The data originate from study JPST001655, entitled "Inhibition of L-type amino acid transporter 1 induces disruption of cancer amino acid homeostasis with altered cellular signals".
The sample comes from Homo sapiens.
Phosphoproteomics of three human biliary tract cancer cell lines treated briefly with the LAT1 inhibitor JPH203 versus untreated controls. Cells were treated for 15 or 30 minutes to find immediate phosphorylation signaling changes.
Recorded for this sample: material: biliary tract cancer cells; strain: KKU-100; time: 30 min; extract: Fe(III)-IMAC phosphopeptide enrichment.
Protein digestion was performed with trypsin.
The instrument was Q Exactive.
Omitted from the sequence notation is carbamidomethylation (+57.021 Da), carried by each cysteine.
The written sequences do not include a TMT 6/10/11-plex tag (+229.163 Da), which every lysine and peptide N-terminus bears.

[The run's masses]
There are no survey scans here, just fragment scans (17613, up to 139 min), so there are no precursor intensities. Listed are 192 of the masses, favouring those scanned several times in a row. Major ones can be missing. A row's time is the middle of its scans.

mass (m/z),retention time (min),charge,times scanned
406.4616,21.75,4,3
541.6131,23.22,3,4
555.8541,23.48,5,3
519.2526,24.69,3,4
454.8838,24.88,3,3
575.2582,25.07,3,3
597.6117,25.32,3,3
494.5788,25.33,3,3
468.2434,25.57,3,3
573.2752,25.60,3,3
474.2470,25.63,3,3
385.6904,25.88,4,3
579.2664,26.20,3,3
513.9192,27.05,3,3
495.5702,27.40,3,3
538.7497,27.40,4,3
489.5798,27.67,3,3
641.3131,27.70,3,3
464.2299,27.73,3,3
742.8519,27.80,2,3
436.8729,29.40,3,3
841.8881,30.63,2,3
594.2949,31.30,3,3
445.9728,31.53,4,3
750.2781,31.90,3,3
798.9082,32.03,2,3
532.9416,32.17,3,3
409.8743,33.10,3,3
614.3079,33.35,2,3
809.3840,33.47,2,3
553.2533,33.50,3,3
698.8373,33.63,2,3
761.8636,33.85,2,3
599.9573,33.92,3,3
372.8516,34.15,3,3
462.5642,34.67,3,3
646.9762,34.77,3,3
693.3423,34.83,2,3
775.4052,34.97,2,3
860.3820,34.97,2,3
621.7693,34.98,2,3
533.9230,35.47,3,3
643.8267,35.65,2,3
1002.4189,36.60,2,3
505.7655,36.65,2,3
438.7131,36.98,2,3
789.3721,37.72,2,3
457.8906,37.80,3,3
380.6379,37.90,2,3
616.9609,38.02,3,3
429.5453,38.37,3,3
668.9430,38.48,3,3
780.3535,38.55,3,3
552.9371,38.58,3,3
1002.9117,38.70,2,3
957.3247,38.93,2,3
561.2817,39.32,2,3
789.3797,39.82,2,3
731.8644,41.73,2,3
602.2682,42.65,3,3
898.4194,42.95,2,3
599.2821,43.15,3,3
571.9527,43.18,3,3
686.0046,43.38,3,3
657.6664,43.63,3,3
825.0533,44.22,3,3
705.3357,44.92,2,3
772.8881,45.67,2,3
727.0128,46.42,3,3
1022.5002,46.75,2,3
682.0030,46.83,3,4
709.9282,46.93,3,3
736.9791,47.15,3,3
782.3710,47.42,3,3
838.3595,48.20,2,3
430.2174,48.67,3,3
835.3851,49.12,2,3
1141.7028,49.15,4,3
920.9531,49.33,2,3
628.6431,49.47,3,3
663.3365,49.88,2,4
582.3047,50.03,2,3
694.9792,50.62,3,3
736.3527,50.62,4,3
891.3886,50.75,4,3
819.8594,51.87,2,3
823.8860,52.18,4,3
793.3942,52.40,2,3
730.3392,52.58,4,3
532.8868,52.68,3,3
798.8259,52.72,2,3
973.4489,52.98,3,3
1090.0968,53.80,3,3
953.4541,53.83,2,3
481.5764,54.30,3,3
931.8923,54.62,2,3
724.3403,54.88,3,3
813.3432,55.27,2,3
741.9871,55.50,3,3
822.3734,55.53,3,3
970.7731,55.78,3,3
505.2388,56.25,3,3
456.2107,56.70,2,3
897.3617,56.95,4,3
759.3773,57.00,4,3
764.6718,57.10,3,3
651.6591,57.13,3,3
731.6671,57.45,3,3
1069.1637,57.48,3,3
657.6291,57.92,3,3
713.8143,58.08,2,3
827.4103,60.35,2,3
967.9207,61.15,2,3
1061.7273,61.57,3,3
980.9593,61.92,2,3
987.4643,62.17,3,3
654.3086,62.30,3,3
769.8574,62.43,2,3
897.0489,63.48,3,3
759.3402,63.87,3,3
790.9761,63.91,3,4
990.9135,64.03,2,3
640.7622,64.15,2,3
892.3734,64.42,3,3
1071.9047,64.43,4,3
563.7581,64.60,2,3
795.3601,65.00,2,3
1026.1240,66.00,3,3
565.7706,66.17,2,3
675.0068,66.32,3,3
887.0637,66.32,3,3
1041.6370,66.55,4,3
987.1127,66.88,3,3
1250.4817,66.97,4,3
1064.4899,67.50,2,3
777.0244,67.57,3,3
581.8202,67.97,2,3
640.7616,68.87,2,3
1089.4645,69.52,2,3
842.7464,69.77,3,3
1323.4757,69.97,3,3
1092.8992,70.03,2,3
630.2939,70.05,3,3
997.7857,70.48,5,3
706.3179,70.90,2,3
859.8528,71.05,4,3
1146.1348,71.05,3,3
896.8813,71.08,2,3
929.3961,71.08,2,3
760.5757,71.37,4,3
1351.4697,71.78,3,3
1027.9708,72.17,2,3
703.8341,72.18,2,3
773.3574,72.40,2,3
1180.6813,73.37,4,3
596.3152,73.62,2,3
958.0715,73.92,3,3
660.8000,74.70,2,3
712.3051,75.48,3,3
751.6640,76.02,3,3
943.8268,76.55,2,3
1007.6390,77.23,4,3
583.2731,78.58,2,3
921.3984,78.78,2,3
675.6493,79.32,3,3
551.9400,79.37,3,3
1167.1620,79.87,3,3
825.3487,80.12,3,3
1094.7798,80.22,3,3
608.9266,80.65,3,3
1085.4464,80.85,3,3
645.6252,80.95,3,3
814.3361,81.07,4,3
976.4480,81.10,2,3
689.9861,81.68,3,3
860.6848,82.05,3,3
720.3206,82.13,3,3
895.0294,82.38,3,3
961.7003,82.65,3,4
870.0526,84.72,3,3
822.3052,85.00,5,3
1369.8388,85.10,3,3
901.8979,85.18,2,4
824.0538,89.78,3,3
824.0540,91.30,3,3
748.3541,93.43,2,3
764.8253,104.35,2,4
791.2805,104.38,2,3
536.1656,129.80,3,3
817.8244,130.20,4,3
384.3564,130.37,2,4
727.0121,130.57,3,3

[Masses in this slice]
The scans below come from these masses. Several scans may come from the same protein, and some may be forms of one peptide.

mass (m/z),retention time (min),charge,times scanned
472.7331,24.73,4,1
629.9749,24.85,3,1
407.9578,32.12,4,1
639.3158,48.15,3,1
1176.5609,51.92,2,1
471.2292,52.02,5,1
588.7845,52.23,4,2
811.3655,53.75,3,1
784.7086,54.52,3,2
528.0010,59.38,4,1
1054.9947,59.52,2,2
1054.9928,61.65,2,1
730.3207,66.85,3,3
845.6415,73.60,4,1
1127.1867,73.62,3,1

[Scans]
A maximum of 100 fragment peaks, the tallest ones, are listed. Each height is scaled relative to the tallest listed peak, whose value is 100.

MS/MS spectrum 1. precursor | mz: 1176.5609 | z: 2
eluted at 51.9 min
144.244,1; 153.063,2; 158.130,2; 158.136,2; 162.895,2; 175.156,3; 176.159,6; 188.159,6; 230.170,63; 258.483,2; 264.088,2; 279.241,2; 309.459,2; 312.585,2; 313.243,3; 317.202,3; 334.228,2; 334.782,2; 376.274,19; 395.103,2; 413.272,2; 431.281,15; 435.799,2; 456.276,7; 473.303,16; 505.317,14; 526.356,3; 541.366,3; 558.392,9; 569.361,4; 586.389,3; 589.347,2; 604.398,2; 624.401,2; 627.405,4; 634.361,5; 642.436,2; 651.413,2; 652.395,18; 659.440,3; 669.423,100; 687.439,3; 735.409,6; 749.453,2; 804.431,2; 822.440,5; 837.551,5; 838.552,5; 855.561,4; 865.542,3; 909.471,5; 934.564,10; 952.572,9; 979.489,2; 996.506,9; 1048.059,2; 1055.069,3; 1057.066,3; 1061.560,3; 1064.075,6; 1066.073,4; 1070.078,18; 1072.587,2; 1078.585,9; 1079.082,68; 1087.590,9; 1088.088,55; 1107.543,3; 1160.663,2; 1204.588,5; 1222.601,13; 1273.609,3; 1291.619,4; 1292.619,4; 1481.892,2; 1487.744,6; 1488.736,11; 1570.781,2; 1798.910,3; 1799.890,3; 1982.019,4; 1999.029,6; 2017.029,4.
Peak identities: 230.17 -> cleaved tag, 317.20 -> b1, 376.27 -> y1, 456.28 -> b2-NH3, 473.30 -> b2, 505.32 -> y2, 558.39 -> a3, 569.36 -> b3-NH3, 586.39 -> b3, 634.36 -> y3, 669.42 -> b4-H3PO4, 735.41 -> y4, 804.43 -> y5-H2O, 822.44 -> y5, 865.54 -> b6-H3PO4, 909.47 -> y6, 996.51 -> y7, 1107.54 -> y8-H2O, 1204.59 -> y9-H2O, 1222.60 -> y9, 1291.62 -> y10-H3PO4, 1292.62 -> y10-H3PO4 isotope, 1487.74 -> y12-H3PO4
Ranking:
* SRLT[Phospho]PVS[Phospho]PESSSTEEK (98%)

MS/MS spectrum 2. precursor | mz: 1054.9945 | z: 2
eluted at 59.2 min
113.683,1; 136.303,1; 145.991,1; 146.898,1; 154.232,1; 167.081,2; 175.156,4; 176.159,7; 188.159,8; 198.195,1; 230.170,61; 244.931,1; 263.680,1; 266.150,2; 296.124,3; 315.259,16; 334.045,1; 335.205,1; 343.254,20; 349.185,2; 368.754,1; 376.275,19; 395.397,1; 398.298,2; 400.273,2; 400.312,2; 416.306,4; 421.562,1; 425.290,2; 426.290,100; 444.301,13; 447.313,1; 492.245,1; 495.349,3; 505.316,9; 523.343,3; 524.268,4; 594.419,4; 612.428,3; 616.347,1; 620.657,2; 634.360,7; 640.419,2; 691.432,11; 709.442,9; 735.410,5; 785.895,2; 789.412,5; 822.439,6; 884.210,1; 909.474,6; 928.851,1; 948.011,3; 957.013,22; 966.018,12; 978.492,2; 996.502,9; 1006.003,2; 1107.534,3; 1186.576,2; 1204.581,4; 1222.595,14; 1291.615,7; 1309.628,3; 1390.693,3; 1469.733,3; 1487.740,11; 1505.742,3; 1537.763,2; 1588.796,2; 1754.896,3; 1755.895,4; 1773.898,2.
Relative to scan 1, this peptide measures about 243.13 Da lighter. The peaks in common include scan 1's y1, y2, y3, y4, y5, y6, y7 and y9. Shifted by that mass: that scan's b3 to 343.25 (b1 here).
Peak identities: 230.17 -> cleaved tag, 315.26 -> a1, 343.25 -> b1, 376.28 -> y1, 426.29 -> b2-H3PO4, 505.32 -> y2, 523.34 -> b3-H3PO4, 524.27 -> b2, 616.35 -> y3-H2O, 634.36 -> y3, 735.41 -> y4, 789.41 -> b5-H3PO4, 822.44 -> y5, 909.47 -> y6, 978.49 -> y7-H2O, 996.50 -> y7, 1006.00 -> precursor-H3PO4²⁺, 1107.53 -> y8-H2O, 1204.58 -> y9-H2O, 1222.60 -> y9, 1291.62 -> y10-H3PO4, 1390.69 -> y11-H3PO4, 1487.74 -> y12-H3PO4
Ranking:
* LT[Phospho]PVS[Phospho]PESSSTEEK (98%)

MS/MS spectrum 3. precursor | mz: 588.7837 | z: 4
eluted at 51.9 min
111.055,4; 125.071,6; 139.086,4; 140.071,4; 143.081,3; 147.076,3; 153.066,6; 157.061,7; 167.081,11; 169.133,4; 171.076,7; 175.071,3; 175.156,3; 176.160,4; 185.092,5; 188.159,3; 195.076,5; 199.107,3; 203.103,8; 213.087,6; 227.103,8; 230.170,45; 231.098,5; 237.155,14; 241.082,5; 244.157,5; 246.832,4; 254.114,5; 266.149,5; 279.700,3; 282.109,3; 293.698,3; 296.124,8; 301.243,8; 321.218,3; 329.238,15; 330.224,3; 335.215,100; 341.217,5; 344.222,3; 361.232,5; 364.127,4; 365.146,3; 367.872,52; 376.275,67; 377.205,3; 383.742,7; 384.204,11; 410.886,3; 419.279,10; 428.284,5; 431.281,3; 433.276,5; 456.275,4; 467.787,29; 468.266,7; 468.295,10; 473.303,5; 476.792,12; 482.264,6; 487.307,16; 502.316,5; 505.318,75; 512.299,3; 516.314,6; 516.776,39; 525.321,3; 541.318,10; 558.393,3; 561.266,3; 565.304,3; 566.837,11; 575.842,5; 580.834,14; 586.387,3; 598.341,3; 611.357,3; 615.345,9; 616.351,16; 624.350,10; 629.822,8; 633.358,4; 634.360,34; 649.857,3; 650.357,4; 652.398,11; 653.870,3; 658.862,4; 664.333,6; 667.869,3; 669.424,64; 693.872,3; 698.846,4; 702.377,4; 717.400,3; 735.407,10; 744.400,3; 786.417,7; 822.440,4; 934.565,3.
Same neutral mass as scan 1, at another charge and at about the same time. Shared peaks include scan 1's b2, b3, y1, y2, y3, y4 and y5.
Peak identities: 147.08 -> internal-SS-CO, 157.06 -> internal-SS-H2O, 175.07 -> internal-SS, 199.11 -> internal-PE-CO, 203.10 -> internal-TE-CO, 213.09 -> internal-TE-H2O, 227.10 -> internal-PE, 230.17 -> cleaved tag, 231.10 -> internal-TE, 237.16 -> b2²⁺, 244.16 -> y2-H2O²⁺, 293.70 -> b3²⁺, 335.22 -> b4-H3PO4²⁺, 364.13 -> internal-PVS[Phospho], 376.28 -> y1, 383.74 -> b5-H3PO4²⁺, 384.20 -> b4²⁺, 433.28 -> b6-H3PO4²⁺, 456.28 -> b2-NH3, 473.30 -> b2, 482.26 -> b6²⁺, 487.31 -> y2-H2O, 505.32 -> y2, 516.78 -> b7-H3PO4²⁺, 558.39 -> a3, 565.30 -> b8-H3PO4²⁺, 586.39 -> b3, 616.35 -> y3-H2O, 629.82 -> b9-H3PO4²⁺, 634.36 -> y3, 669.42 -> b4-H3PO4, 717.40 -> y4-H2O, 735.41 -> y4, 822.44 -> y5
Ranking:
* SRLT[Phospho]PVS[Phospho]PESSSTEEK (98%)

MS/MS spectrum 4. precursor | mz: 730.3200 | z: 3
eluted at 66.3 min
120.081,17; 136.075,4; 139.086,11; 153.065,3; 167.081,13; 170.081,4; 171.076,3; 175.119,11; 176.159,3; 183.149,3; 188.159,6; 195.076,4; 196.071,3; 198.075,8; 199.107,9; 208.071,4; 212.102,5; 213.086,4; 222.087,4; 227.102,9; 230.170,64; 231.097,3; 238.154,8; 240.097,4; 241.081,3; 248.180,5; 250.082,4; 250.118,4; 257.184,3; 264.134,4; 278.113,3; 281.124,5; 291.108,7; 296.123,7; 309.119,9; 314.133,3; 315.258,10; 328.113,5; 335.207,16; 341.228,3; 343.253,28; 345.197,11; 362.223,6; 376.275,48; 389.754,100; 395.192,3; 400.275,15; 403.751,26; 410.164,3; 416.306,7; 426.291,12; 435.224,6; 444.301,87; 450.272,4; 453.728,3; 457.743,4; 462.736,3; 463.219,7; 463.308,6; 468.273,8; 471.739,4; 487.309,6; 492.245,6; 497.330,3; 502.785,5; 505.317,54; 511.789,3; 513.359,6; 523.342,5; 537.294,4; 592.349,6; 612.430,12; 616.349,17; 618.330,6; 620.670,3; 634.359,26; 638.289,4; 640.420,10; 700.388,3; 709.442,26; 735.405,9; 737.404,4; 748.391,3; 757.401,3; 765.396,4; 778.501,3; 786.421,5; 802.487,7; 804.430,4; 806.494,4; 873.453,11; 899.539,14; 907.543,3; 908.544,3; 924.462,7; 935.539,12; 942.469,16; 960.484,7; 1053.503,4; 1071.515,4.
Against scan 2, this peptide measures about 79.96 Da heavier. Recurring here: scan 2's b1, y1, y2, y3 and y4.
Peak identities: 230.17 -> cleaved tag, 296.12 -> internal-PES-H2O, 314.13 -> internal-PES, 315.26 -> a1, 343.25 -> b1, 376.28 -> y1, 416.31 -> a2, 426.29 -> b2-H2O, 444.30 -> b2, 487.31 -> y2-H2O, 505.32 -> y2, 513.36 -> a3, 523.34 -> b3-H2O, 612.43 -> a4, 616.35 -> y3-H2O, 634.36 -> y3, 640.42 -> b4, 709.44 -> b5-H3PO4, 735.41 -> y4, 804.43 -> y5-H3PO4, 806.49 -> b6-H3PO4, 935.54 -> b7-H3PO4
Ranking:
* LTPVS[Phospho]PESS[Phospho]S[Phospho]TEEK (55%)
* LTPVS[Phospho]PES[Phospho]SS[Phospho]TEEK (25%)
* LTPVS[Phospho]PES[Phospho]S[Phospho]STEEK (15%)
The doubt is over which residue is modified.

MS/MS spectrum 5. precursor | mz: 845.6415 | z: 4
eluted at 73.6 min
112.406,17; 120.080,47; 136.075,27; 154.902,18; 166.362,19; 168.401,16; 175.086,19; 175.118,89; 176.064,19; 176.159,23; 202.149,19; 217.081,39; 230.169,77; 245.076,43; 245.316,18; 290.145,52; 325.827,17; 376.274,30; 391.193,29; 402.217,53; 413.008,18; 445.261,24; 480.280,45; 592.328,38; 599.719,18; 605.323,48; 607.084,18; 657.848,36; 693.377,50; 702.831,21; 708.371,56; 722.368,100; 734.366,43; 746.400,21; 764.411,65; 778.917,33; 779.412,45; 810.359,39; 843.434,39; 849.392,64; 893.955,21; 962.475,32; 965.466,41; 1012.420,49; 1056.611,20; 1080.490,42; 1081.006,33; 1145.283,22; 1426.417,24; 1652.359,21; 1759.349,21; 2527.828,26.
Peak identities: 175.12 -> y1, 217.08 -> internal-SE, 230.17 -> cleaved tag, 245.08 -> internal-ED, 391.19 -> y3, 402.22 -> b2, 445.26 -> a3, 480.28 -> b5²⁺, 605.32 -> y5, 657.85 -> b8²⁺, 722.37 -> b9²⁺, 734.37 -> y6, 778.92 -> b10²⁺, 779.41 -> b10²⁺ isotope, 843.43 -> b11²⁺, 849.39 -> y7, 962.48 -> y8, 965.47 -> b13²⁺, 1056.61 -> b6, 1080.49 -> b15²⁺
Ranking:
* GDAEKPEEELEEDDDEELDETLSER (99%)

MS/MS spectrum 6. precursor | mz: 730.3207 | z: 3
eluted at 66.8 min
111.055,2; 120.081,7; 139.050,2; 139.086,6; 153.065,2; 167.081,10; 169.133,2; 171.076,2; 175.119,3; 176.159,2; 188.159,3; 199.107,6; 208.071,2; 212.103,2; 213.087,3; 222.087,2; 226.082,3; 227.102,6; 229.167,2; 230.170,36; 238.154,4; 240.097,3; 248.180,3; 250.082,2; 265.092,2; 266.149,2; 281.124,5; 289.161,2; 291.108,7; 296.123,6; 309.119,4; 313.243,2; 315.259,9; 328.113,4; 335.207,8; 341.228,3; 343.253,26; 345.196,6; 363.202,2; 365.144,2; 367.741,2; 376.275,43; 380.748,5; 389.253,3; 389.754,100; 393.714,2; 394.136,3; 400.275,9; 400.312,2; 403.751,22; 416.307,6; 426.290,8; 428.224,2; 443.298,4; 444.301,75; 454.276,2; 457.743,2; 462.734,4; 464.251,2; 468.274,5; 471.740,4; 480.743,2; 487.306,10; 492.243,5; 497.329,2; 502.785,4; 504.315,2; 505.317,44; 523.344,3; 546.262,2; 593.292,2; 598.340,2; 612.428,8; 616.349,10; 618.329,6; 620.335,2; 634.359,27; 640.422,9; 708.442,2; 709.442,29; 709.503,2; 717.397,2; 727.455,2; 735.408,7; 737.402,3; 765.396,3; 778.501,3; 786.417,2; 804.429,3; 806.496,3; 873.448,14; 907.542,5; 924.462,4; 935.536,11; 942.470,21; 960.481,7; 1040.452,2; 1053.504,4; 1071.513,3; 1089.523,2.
Peak identities: 199.11 -> internal-TP, 227.10 -> internal-PE, 230.17 -> cleaved tag, 315.26 -> a1, 343.25 -> b1, 376.28 -> y1, 416.31 -> a2, 426.29 -> b2-H2O, 444.30 -> b2, 487.31 -> y2-H2O, 505.32 -> y2, 523.34 -> b3-H2O, 612.43 -> a4, 616.35 -> y3-H2O, 634.36 -> y3, 640.42 -> b4, 709.44 -> b5-H3PO4, 717.40 -> y4-H2O, 735.41 -> y4, 804.43 -> y5-H3PO4, 806.50 -> b6-H3PO4, 935.54 -> b7-H3PO4
Ranking:
* LTPVS[Phospho]PES[Phospho]SS[Phospho]TEEK (35%)
* LTPVS[Phospho]PESS[Phospho]S[Phospho]TEEK (30%)
* LTPVS[Phospho]PES[Phospho]S[Phospho]STEEK (25%)
The doubt is over which residue is modified.

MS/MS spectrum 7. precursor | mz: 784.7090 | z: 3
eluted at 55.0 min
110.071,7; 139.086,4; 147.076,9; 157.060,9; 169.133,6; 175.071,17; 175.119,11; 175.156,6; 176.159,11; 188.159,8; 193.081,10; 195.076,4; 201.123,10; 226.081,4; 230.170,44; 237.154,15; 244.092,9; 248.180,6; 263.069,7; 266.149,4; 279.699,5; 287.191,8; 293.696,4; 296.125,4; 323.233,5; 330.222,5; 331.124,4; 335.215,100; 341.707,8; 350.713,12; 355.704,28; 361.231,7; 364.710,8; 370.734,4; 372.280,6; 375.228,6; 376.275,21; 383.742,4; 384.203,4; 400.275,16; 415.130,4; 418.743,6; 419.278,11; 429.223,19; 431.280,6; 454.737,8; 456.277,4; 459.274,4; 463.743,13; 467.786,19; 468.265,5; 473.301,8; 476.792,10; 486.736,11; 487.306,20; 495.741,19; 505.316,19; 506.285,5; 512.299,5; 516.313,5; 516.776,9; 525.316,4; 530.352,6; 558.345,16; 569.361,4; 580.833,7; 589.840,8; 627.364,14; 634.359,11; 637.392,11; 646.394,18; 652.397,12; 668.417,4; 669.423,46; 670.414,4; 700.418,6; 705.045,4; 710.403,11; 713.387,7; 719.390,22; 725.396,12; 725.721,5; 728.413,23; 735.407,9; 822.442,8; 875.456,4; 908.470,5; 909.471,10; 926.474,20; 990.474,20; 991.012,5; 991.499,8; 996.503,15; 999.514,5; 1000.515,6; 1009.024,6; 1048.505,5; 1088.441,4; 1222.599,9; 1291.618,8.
Same neutral mass as scan 3, at another charge, but 3 min later. The peaks in common include scan 3's b2²⁺, b3²⁺, b4²⁺, y1, y2, y3, y4 and y5.
Peak identities: 230.17 -> cleaved tag, 237.15 -> b2²⁺, 293.70 -> b3²⁺, 335.22 -> b4-H3PO4²⁺, 376.28 -> y1, 383.74 -> b5-H3PO4²⁺, 384.20 -> b4²⁺, 456.28 -> b2-NH3, 473.30 -> b2, 487.31 -> y2-H2O, 505.32 -> y2, 516.78 -> b7-H3PO4²⁺, 569.36 -> b3-NH3, 634.36 -> y3, 669.42 -> b4-H3PO4, 735.41 -> y4, 822.44 -> y5, 909.47 -> y6, 996.50 -> y7, 1222.60 -> y9, 1291.62 -> y10-H3PO4
Ranking:
* SRLT[Phospho]PVS[Phospho]PESSSTEEK (95%)

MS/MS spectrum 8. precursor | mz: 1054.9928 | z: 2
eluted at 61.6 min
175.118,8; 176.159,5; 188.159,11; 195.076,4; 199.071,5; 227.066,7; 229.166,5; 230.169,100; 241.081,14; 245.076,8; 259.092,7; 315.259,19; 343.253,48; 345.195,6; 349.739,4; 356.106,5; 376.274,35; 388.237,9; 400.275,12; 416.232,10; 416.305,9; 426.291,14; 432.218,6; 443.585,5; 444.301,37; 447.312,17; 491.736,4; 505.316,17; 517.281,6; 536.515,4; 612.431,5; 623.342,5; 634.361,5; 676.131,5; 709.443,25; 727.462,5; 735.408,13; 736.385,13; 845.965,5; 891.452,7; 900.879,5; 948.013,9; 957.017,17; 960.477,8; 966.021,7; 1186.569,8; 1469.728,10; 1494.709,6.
Peak identities: 230.17 -> cleaved tag, 315.26 -> a1, 343.25 -> b1, 376.27 -> y1, 416.31 -> a2, 426.29 -> b2-H2O, 444.30 -> b2, 505.32 -> y2, 634.36 -> y3, 709.44 -> b5-H2O, 727.46 -> b5, 735.41 -> y4, 891.45 -> y6-H3PO4
Ranking:
* LTPVSPES[Phospho]SS[Phospho]TEEK (30%)
* LTPVSPES[Phospho]S[Phospho]STEEK (25%)
* LTPVS[Phospho]PESSS[Phospho]TEEK (20%)
* LTPVS[Phospho]PESS[Phospho]STEEK (15%)
The doubt is over which residue is modified.

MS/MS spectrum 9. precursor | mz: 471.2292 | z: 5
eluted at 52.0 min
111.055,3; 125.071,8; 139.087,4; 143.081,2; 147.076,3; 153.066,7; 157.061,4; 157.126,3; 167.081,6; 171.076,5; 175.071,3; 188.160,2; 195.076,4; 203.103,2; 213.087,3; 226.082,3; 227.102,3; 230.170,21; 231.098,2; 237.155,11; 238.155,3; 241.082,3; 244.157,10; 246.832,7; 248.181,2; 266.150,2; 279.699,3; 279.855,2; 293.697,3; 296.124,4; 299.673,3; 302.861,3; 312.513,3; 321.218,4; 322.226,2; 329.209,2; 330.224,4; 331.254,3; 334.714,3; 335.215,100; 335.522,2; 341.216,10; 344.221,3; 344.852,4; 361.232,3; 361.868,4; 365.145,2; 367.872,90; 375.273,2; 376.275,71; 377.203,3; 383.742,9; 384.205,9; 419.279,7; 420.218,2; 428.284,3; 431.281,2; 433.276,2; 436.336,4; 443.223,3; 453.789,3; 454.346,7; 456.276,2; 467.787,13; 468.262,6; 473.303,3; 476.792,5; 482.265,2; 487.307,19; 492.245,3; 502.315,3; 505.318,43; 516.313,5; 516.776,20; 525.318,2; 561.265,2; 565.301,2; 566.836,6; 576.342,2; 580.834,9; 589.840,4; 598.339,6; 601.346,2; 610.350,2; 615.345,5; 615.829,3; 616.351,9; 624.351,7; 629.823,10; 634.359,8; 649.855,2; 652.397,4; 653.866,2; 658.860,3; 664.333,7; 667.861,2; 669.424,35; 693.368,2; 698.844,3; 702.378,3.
Same neutral mass as scan 1, in a different charge state and at about the same time. The peaks in common include that scan's b2, y1, y2 and y3.
Peak identities: 147.08 -> internal-SS-CO, 157.06 -> internal-SS-H2O, 175.07 -> internal-SS, 203.10 -> internal-TE-CO, 213.09 -> internal-TE-H2O, 227.10 -> internal-PE, 230.17 -> cleaved tag, 231.10 -> internal-TE, 237.16 -> b2²⁺, 244.16 -> y2-H2O²⁺, 293.70 -> b3²⁺, 335.22 -> b4-H3PO4²⁺, 376.28 -> y1, 383.74 -> b5-H3PO4²⁺, 384.21 -> b4²⁺, 433.28 -> b6-H3PO4²⁺, 456.28 -> b2-NH3, 473.30 -> b2, 482.27 -> b6²⁺, 487.31 -> y2-H2O, 505.32 -> y2, 516.78 -> b7-H3PO4²⁺, 565.30 -> b8-H3PO4²⁺, 616.35 -> y3-H2O, 629.82 -> b9-H3PO4²⁺, 634.36 -> y3, 669.42 -> b4-H3PO4
Ranking:
* SRLT[Phospho]PVS[Phospho]PESSSTEEK (80%)
* SRLT[Phospho]PVSPESS[Phospho]STEEK (5%)
* SRLT[Phospho]PVSPES[Phospho]SSTEEK (5%)
The doubt is over which residue is modified.

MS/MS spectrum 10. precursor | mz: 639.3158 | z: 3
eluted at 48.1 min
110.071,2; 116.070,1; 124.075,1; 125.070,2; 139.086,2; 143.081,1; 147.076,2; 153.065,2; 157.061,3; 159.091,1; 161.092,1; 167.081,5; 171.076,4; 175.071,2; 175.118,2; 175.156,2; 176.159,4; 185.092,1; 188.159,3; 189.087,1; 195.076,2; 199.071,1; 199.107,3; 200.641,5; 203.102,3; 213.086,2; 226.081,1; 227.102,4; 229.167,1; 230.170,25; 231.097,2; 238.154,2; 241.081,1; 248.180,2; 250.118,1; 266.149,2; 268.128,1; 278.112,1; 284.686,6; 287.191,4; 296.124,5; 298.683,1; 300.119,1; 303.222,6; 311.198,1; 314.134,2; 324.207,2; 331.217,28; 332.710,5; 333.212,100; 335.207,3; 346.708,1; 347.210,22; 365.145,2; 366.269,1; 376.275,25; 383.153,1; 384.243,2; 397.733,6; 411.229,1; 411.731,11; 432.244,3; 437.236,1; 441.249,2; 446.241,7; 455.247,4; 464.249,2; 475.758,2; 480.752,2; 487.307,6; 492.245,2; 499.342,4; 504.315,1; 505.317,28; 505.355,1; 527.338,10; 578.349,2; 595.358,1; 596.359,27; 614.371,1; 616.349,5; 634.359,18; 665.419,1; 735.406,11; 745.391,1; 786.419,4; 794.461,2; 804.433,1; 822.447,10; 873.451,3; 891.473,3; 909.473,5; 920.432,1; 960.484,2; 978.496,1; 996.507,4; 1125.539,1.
Relative to scan 2, the neutral mass is about 193.05 Da lighter. The peaks in common include that scan's y1, y2, y3, y4, y5, y6 and y7. Moved by the same mass: scan 2's b2 to 331.22 (b1 here).
Peak identities: 147.08 -> internal-SS-CO, 157.06 -> internal-SS-H2O, 161.09 -> internal-ST-CO, 171.08 -> internal-ST-H2O, 175.07 -> internal-SS, 189.09 -> internal-ST, 199.11 -> internal-PE-CO, 203.10 -> internal-TE-CO, 213.09 -> internal-TE-H2O, 227.10 -> internal-PE, 230.17 -> cleaved tag, 231.10 -> internal-TE, 296.12 -> internal-PES-H2O, 303.22 -> a1, 314.13 -> internal-PES, 331.22 -> b1, 376.28 -> y1, 446.24 -> y6-H2O²⁺, 487.31 -> y2-H2O, 499.34 -> a3, 505.32 -> y2, 527.34 -> b3, 596.36 -> b4-H3PO4, 616.35 -> y3-H2O, 634.36 -> y3, 735.41 -> y4, 804.43 -> y5-H2O, 822.45 -> y5, 891.47 -> y6-H2O, 909.47 -> y6, 920.43 -> b6, 978.50 -> y7-H2O, 996.51 -> y7, 1125.54 -> y8
Ranking:
* TPVS[Phospho]PESSSTEEK (98%)

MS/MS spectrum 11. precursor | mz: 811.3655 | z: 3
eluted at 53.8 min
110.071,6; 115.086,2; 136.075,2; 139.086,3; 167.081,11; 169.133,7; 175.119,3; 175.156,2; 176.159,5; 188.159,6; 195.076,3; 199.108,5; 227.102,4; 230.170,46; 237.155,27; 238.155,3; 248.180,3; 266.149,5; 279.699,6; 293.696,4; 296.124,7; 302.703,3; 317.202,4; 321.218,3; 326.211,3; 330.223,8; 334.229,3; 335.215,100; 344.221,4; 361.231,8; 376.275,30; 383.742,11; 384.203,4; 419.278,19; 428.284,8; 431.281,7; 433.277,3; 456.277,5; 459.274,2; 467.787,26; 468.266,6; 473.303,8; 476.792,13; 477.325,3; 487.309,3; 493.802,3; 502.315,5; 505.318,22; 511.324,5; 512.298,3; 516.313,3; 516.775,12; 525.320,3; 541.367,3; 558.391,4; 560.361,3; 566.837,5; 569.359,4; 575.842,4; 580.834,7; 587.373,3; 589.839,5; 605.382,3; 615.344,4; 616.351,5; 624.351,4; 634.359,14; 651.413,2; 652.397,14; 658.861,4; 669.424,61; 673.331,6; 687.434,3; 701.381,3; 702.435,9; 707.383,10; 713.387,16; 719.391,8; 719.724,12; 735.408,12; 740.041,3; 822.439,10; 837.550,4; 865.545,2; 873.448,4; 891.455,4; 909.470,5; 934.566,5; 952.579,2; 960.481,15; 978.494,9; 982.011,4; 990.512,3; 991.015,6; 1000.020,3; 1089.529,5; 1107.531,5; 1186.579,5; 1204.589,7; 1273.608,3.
Relative to scan 1, this peptide measures about 79.97 Da heavier. Shared peaks include scan 1's b1, b2, y1, y2, y3, y4, y5 and y6.
Peak identities: 199.11 -> internal-PE-CO, 227.10 -> internal-PE, 230.17 -> cleaved tag, 237.16 -> b2²⁺, 293.70 -> b3²⁺, 317.20 -> b1, 335.22 -> b4-H3PO4²⁺, 376.28 -> y1, 383.74 -> b5-H3PO4²⁺, 384.20 -> b4²⁺, 433.28 -> b6-H3PO4²⁺, 456.28 -> b2-NH3, 473.30 -> b2, 487.31 -> y2-H2O, 505.32 -> y2, 516.78 -> b7-H3PO4²⁺, 558.39 -> a3, 569.36 -> b3-NH3, 616.35 -> y3-H2O, 634.36 -> y3, 669.42 -> b4-H3PO4, 735.41 -> y4, 822.44 -> y5, 865.55 -> b6-H3PO4, 891.46 -> y6-H2O, 909.47 -> y6, 978.49 -> y7-H3PO4, 1107.53 -> y8-H3PO4, 1204.59 -> y9-H3PO4
Ranking:
* SRLT[Phospho]PVS[Phospho]PES[Phospho]SSTEEK (65%)
* SRLT[Phospho]PVS[Phospho]PESS[Phospho]STEEK (25%)
* SRLT[Phospho]PVSPES[Phospho]S[Phospho]STEEK (5%)
The doubt is over which residue is modified.

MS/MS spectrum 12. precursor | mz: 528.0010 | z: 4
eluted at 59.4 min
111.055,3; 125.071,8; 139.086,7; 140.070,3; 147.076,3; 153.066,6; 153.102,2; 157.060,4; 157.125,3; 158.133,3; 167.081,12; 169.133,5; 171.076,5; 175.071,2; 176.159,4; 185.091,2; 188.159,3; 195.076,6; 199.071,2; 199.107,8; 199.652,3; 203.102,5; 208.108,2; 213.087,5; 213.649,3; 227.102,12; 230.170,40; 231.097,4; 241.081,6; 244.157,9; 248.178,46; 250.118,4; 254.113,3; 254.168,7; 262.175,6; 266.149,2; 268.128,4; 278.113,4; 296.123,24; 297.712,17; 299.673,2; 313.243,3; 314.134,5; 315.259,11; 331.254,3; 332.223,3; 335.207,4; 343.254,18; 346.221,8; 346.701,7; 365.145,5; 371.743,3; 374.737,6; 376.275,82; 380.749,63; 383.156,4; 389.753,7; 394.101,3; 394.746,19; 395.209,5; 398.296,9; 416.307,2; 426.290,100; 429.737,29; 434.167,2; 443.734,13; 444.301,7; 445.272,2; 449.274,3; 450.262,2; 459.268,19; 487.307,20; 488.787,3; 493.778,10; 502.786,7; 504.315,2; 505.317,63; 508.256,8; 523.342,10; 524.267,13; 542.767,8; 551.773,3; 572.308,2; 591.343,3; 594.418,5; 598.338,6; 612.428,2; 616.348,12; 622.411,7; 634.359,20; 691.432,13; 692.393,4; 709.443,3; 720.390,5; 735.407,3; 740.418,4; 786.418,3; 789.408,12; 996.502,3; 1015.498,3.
The same neutral mass as scan 2, at another charge and at about the same time. The peaks in common include that scan's b1, b2, y1, y2, y3, y4 and y7.
Peak identities: 230.17 -> cleaved tag, 244.16 -> y2-H2O²⁺, 296.12 -> internal-PES-H2O, 314.13 -> internal-PES, 315.26 -> a1, 343.25 -> b1, 376.28 -> y1, 394.10 -> internal-S[Phospho]PE, 426.29 -> b2-H3PO4, 487.31 -> y2-H2O, 505.32 -> y2, 523.34 -> b3-H3PO4, 524.27 -> b2, 616.35 -> y3-H2O, 622.41 -> b4-H3PO4, 634.36 -> y3, 692.39 -> a4, 720.39 -> b4, 735.41 -> y4, 789.41 -> b5-H3PO4, 996.50 -> y7, 1015.50 -> b7-H3PO4
Ranking:
* LT[Phospho]PVS[Phospho]PESSSTEEK (99%)

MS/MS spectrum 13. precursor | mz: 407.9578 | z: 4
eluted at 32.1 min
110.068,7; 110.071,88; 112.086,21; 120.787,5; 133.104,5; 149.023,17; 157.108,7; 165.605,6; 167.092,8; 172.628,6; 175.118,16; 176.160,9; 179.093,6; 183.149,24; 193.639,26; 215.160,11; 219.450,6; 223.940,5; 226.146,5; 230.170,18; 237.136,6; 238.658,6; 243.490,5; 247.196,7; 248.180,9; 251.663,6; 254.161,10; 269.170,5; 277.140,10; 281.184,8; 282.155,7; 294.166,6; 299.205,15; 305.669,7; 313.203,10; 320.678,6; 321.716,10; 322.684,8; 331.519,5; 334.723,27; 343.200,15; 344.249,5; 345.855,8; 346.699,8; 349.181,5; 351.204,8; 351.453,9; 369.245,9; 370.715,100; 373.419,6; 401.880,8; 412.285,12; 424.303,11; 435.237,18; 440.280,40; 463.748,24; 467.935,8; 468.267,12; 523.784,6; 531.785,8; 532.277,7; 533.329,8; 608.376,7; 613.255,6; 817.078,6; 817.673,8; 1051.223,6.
Peak identities: 110.07 -> immonium H, 112.09 -> immonium R-NH3, 193.64 -> b1²⁺, 230.17 -> cleaved tag, 269.17 -> b3-NH3²⁺, 313.20 -> b4²⁺, 370.72 -> b5²⁺, 435.24 -> b6²⁺, 440.28 -> b2-NH3, 463.75 -> b7²⁺, 532.28 -> b8²⁺, 608.38 -> b4-NH3
Ranking:
* RAPADEGHRPLT[Phospho] (95%)

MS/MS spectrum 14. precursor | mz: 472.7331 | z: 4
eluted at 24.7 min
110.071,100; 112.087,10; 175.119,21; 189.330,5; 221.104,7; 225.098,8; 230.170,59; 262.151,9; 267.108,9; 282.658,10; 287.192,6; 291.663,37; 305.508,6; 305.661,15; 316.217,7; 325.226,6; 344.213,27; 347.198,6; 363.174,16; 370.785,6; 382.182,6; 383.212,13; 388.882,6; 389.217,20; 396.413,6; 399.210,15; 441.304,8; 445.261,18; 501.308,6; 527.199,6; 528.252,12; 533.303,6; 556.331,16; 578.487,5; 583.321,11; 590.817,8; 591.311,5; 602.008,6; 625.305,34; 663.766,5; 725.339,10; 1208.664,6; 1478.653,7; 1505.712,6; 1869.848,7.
Peak identities: 110.07 -> immonium H, 112.09 -> immonium R-NH3, 175.12 -> y1, 225.10 -> internal-HS, 230.17 -> cleaved tag, 262.15 -> y2, 267.11 -> internal-EH, 305.66 -> b3²⁺, 316.22 -> a1, 344.21 -> b1, 363.17 -> b4²⁺, 382.18 -> y3-NH3, 399.21 -> y3, 445.26 -> a2, 528.25 -> y4, 533.30 -> y7-H3PO4²⁺, 583.32 -> b6-H3PO4²⁺, 590.82 -> y8-H3PO4²⁺, 625.31 -> y5, 725.34 -> b4
Ranking:
* NEHDKT[Phospho]PEHSR (99%)

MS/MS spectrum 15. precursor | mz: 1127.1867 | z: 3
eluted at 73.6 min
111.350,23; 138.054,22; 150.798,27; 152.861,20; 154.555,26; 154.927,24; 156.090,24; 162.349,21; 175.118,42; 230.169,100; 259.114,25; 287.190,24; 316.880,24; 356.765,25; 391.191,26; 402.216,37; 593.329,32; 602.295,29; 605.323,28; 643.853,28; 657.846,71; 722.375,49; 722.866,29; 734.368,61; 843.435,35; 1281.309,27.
Same neutral mass as scan 5, in a different charge state and at about the same time. Recurring here: that scan's b2, b8²⁺, b9²⁺, b11²⁺, y1, y3, y5 and y6.
Peak identities: 175.12 -> y1, 230.17 -> cleaved tag, 287.19 -> b1, 391.19 -> y3, 402.22 -> b2, 593.33 -> b7²⁺, 602.30 -> b4, 605.32 -> y5, 657.85 -> b8²⁺, 722.38 -> b9²⁺, 734.37 -> y6, 843.44 -> b11²⁺
Ranking:
* GDAEKPEEELEEDDDEELDETLSER (90%)

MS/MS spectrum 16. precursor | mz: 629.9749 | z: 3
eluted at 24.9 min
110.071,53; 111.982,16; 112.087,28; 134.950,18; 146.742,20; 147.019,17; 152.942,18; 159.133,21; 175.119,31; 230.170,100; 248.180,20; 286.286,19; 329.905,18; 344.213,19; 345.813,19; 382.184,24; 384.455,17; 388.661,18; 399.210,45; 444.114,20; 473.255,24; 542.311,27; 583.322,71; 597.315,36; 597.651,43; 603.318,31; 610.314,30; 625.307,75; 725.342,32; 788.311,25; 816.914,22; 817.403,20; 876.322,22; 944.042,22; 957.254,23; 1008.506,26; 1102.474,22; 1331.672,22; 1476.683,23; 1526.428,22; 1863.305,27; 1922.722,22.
The same neutral mass as scan 14, at another charge and at about the same time. Recurring here: scan 14's b1, b4, y1, y3 and y5.
Peak identities: 110.07 -> immonium H, 112.09 -> immonium R-NH3, 175.12 -> y1, 230.17 -> cleaved tag, 344.21 -> b1, 382.18 -> y3-NH3, 399.21 -> y3, 473.26 -> b2, 583.32 -> b6-H3PO4²⁺, 597.32 -> precursor-H3PO4³⁺, 597.65 -> precursor-H3PO4³⁺ isotope, 610.31 -> b3, 625.31 -> y5, 725.34 -> b4, 788.31 -> y6-H2O
Ranking:
* NEHDKT[Phospho]PEHSR (99%)

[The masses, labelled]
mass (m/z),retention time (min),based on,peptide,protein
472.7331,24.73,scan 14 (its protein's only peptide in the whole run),NEHDKT[Phospho]PEHSR,SIN3B (rests on one peptide)
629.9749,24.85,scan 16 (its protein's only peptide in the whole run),NEHDKT[Phospho]PEHSR,SIN3B (rests on one peptide)
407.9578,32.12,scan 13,RAPADEGHRPLT[Phospho],SMIM13
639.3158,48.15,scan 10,TPVS[Phospho]PESSSTEEK,SQSTM1
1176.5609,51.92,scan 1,SRLT[Phospho]PVS[Phospho]PESSSTEEK,SQSTM1
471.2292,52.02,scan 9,SRLT[Phospho]PVS[Phospho]PESSSTEEK (site uncertain),SQSTM1
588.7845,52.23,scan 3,SRLT[Phospho]PVS[Phospho]PESSSTEEK,SQSTM1
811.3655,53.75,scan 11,SRLT[Phospho]PVS[Phospho]PES[Phospho]SSTEEK (site uncertain),SQSTM1
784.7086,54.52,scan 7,SRLT[Phospho]PVS[Phospho]PESSSTEEK,SQSTM1
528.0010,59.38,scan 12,LT[Phospho]PVS[Phospho]PESSSTEEK,SQSTM1
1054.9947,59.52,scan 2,LT[Phospho]PVS[Phospho]PESSSTEEK,SQSTM1
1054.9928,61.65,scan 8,LTPVSPES[Phospho]SS[Phospho]TEEK (site uncertain),SQSTM1
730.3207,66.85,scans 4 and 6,LTPVS[Phospho]PESS[Phospho]S[Phospho]TEEK (site uncertain),SQSTM1
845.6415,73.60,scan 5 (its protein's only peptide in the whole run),GDAEKPEEELEEDDDEELDETLSER,TOMM22 (rests on one peptide)
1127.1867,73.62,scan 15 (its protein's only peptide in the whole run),GDAEKPEEELEEDDDEELDETLSER,TOMM22 (rests on one peptide)

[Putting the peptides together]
- Scans 1, 2, 3, 4, 6, 7, 8, 9, 10, 11 and 12: 3 peptides of Sequestosome-1 (SQSTM1, Q13501). These scans cover residues 266-281 of its 440 residues.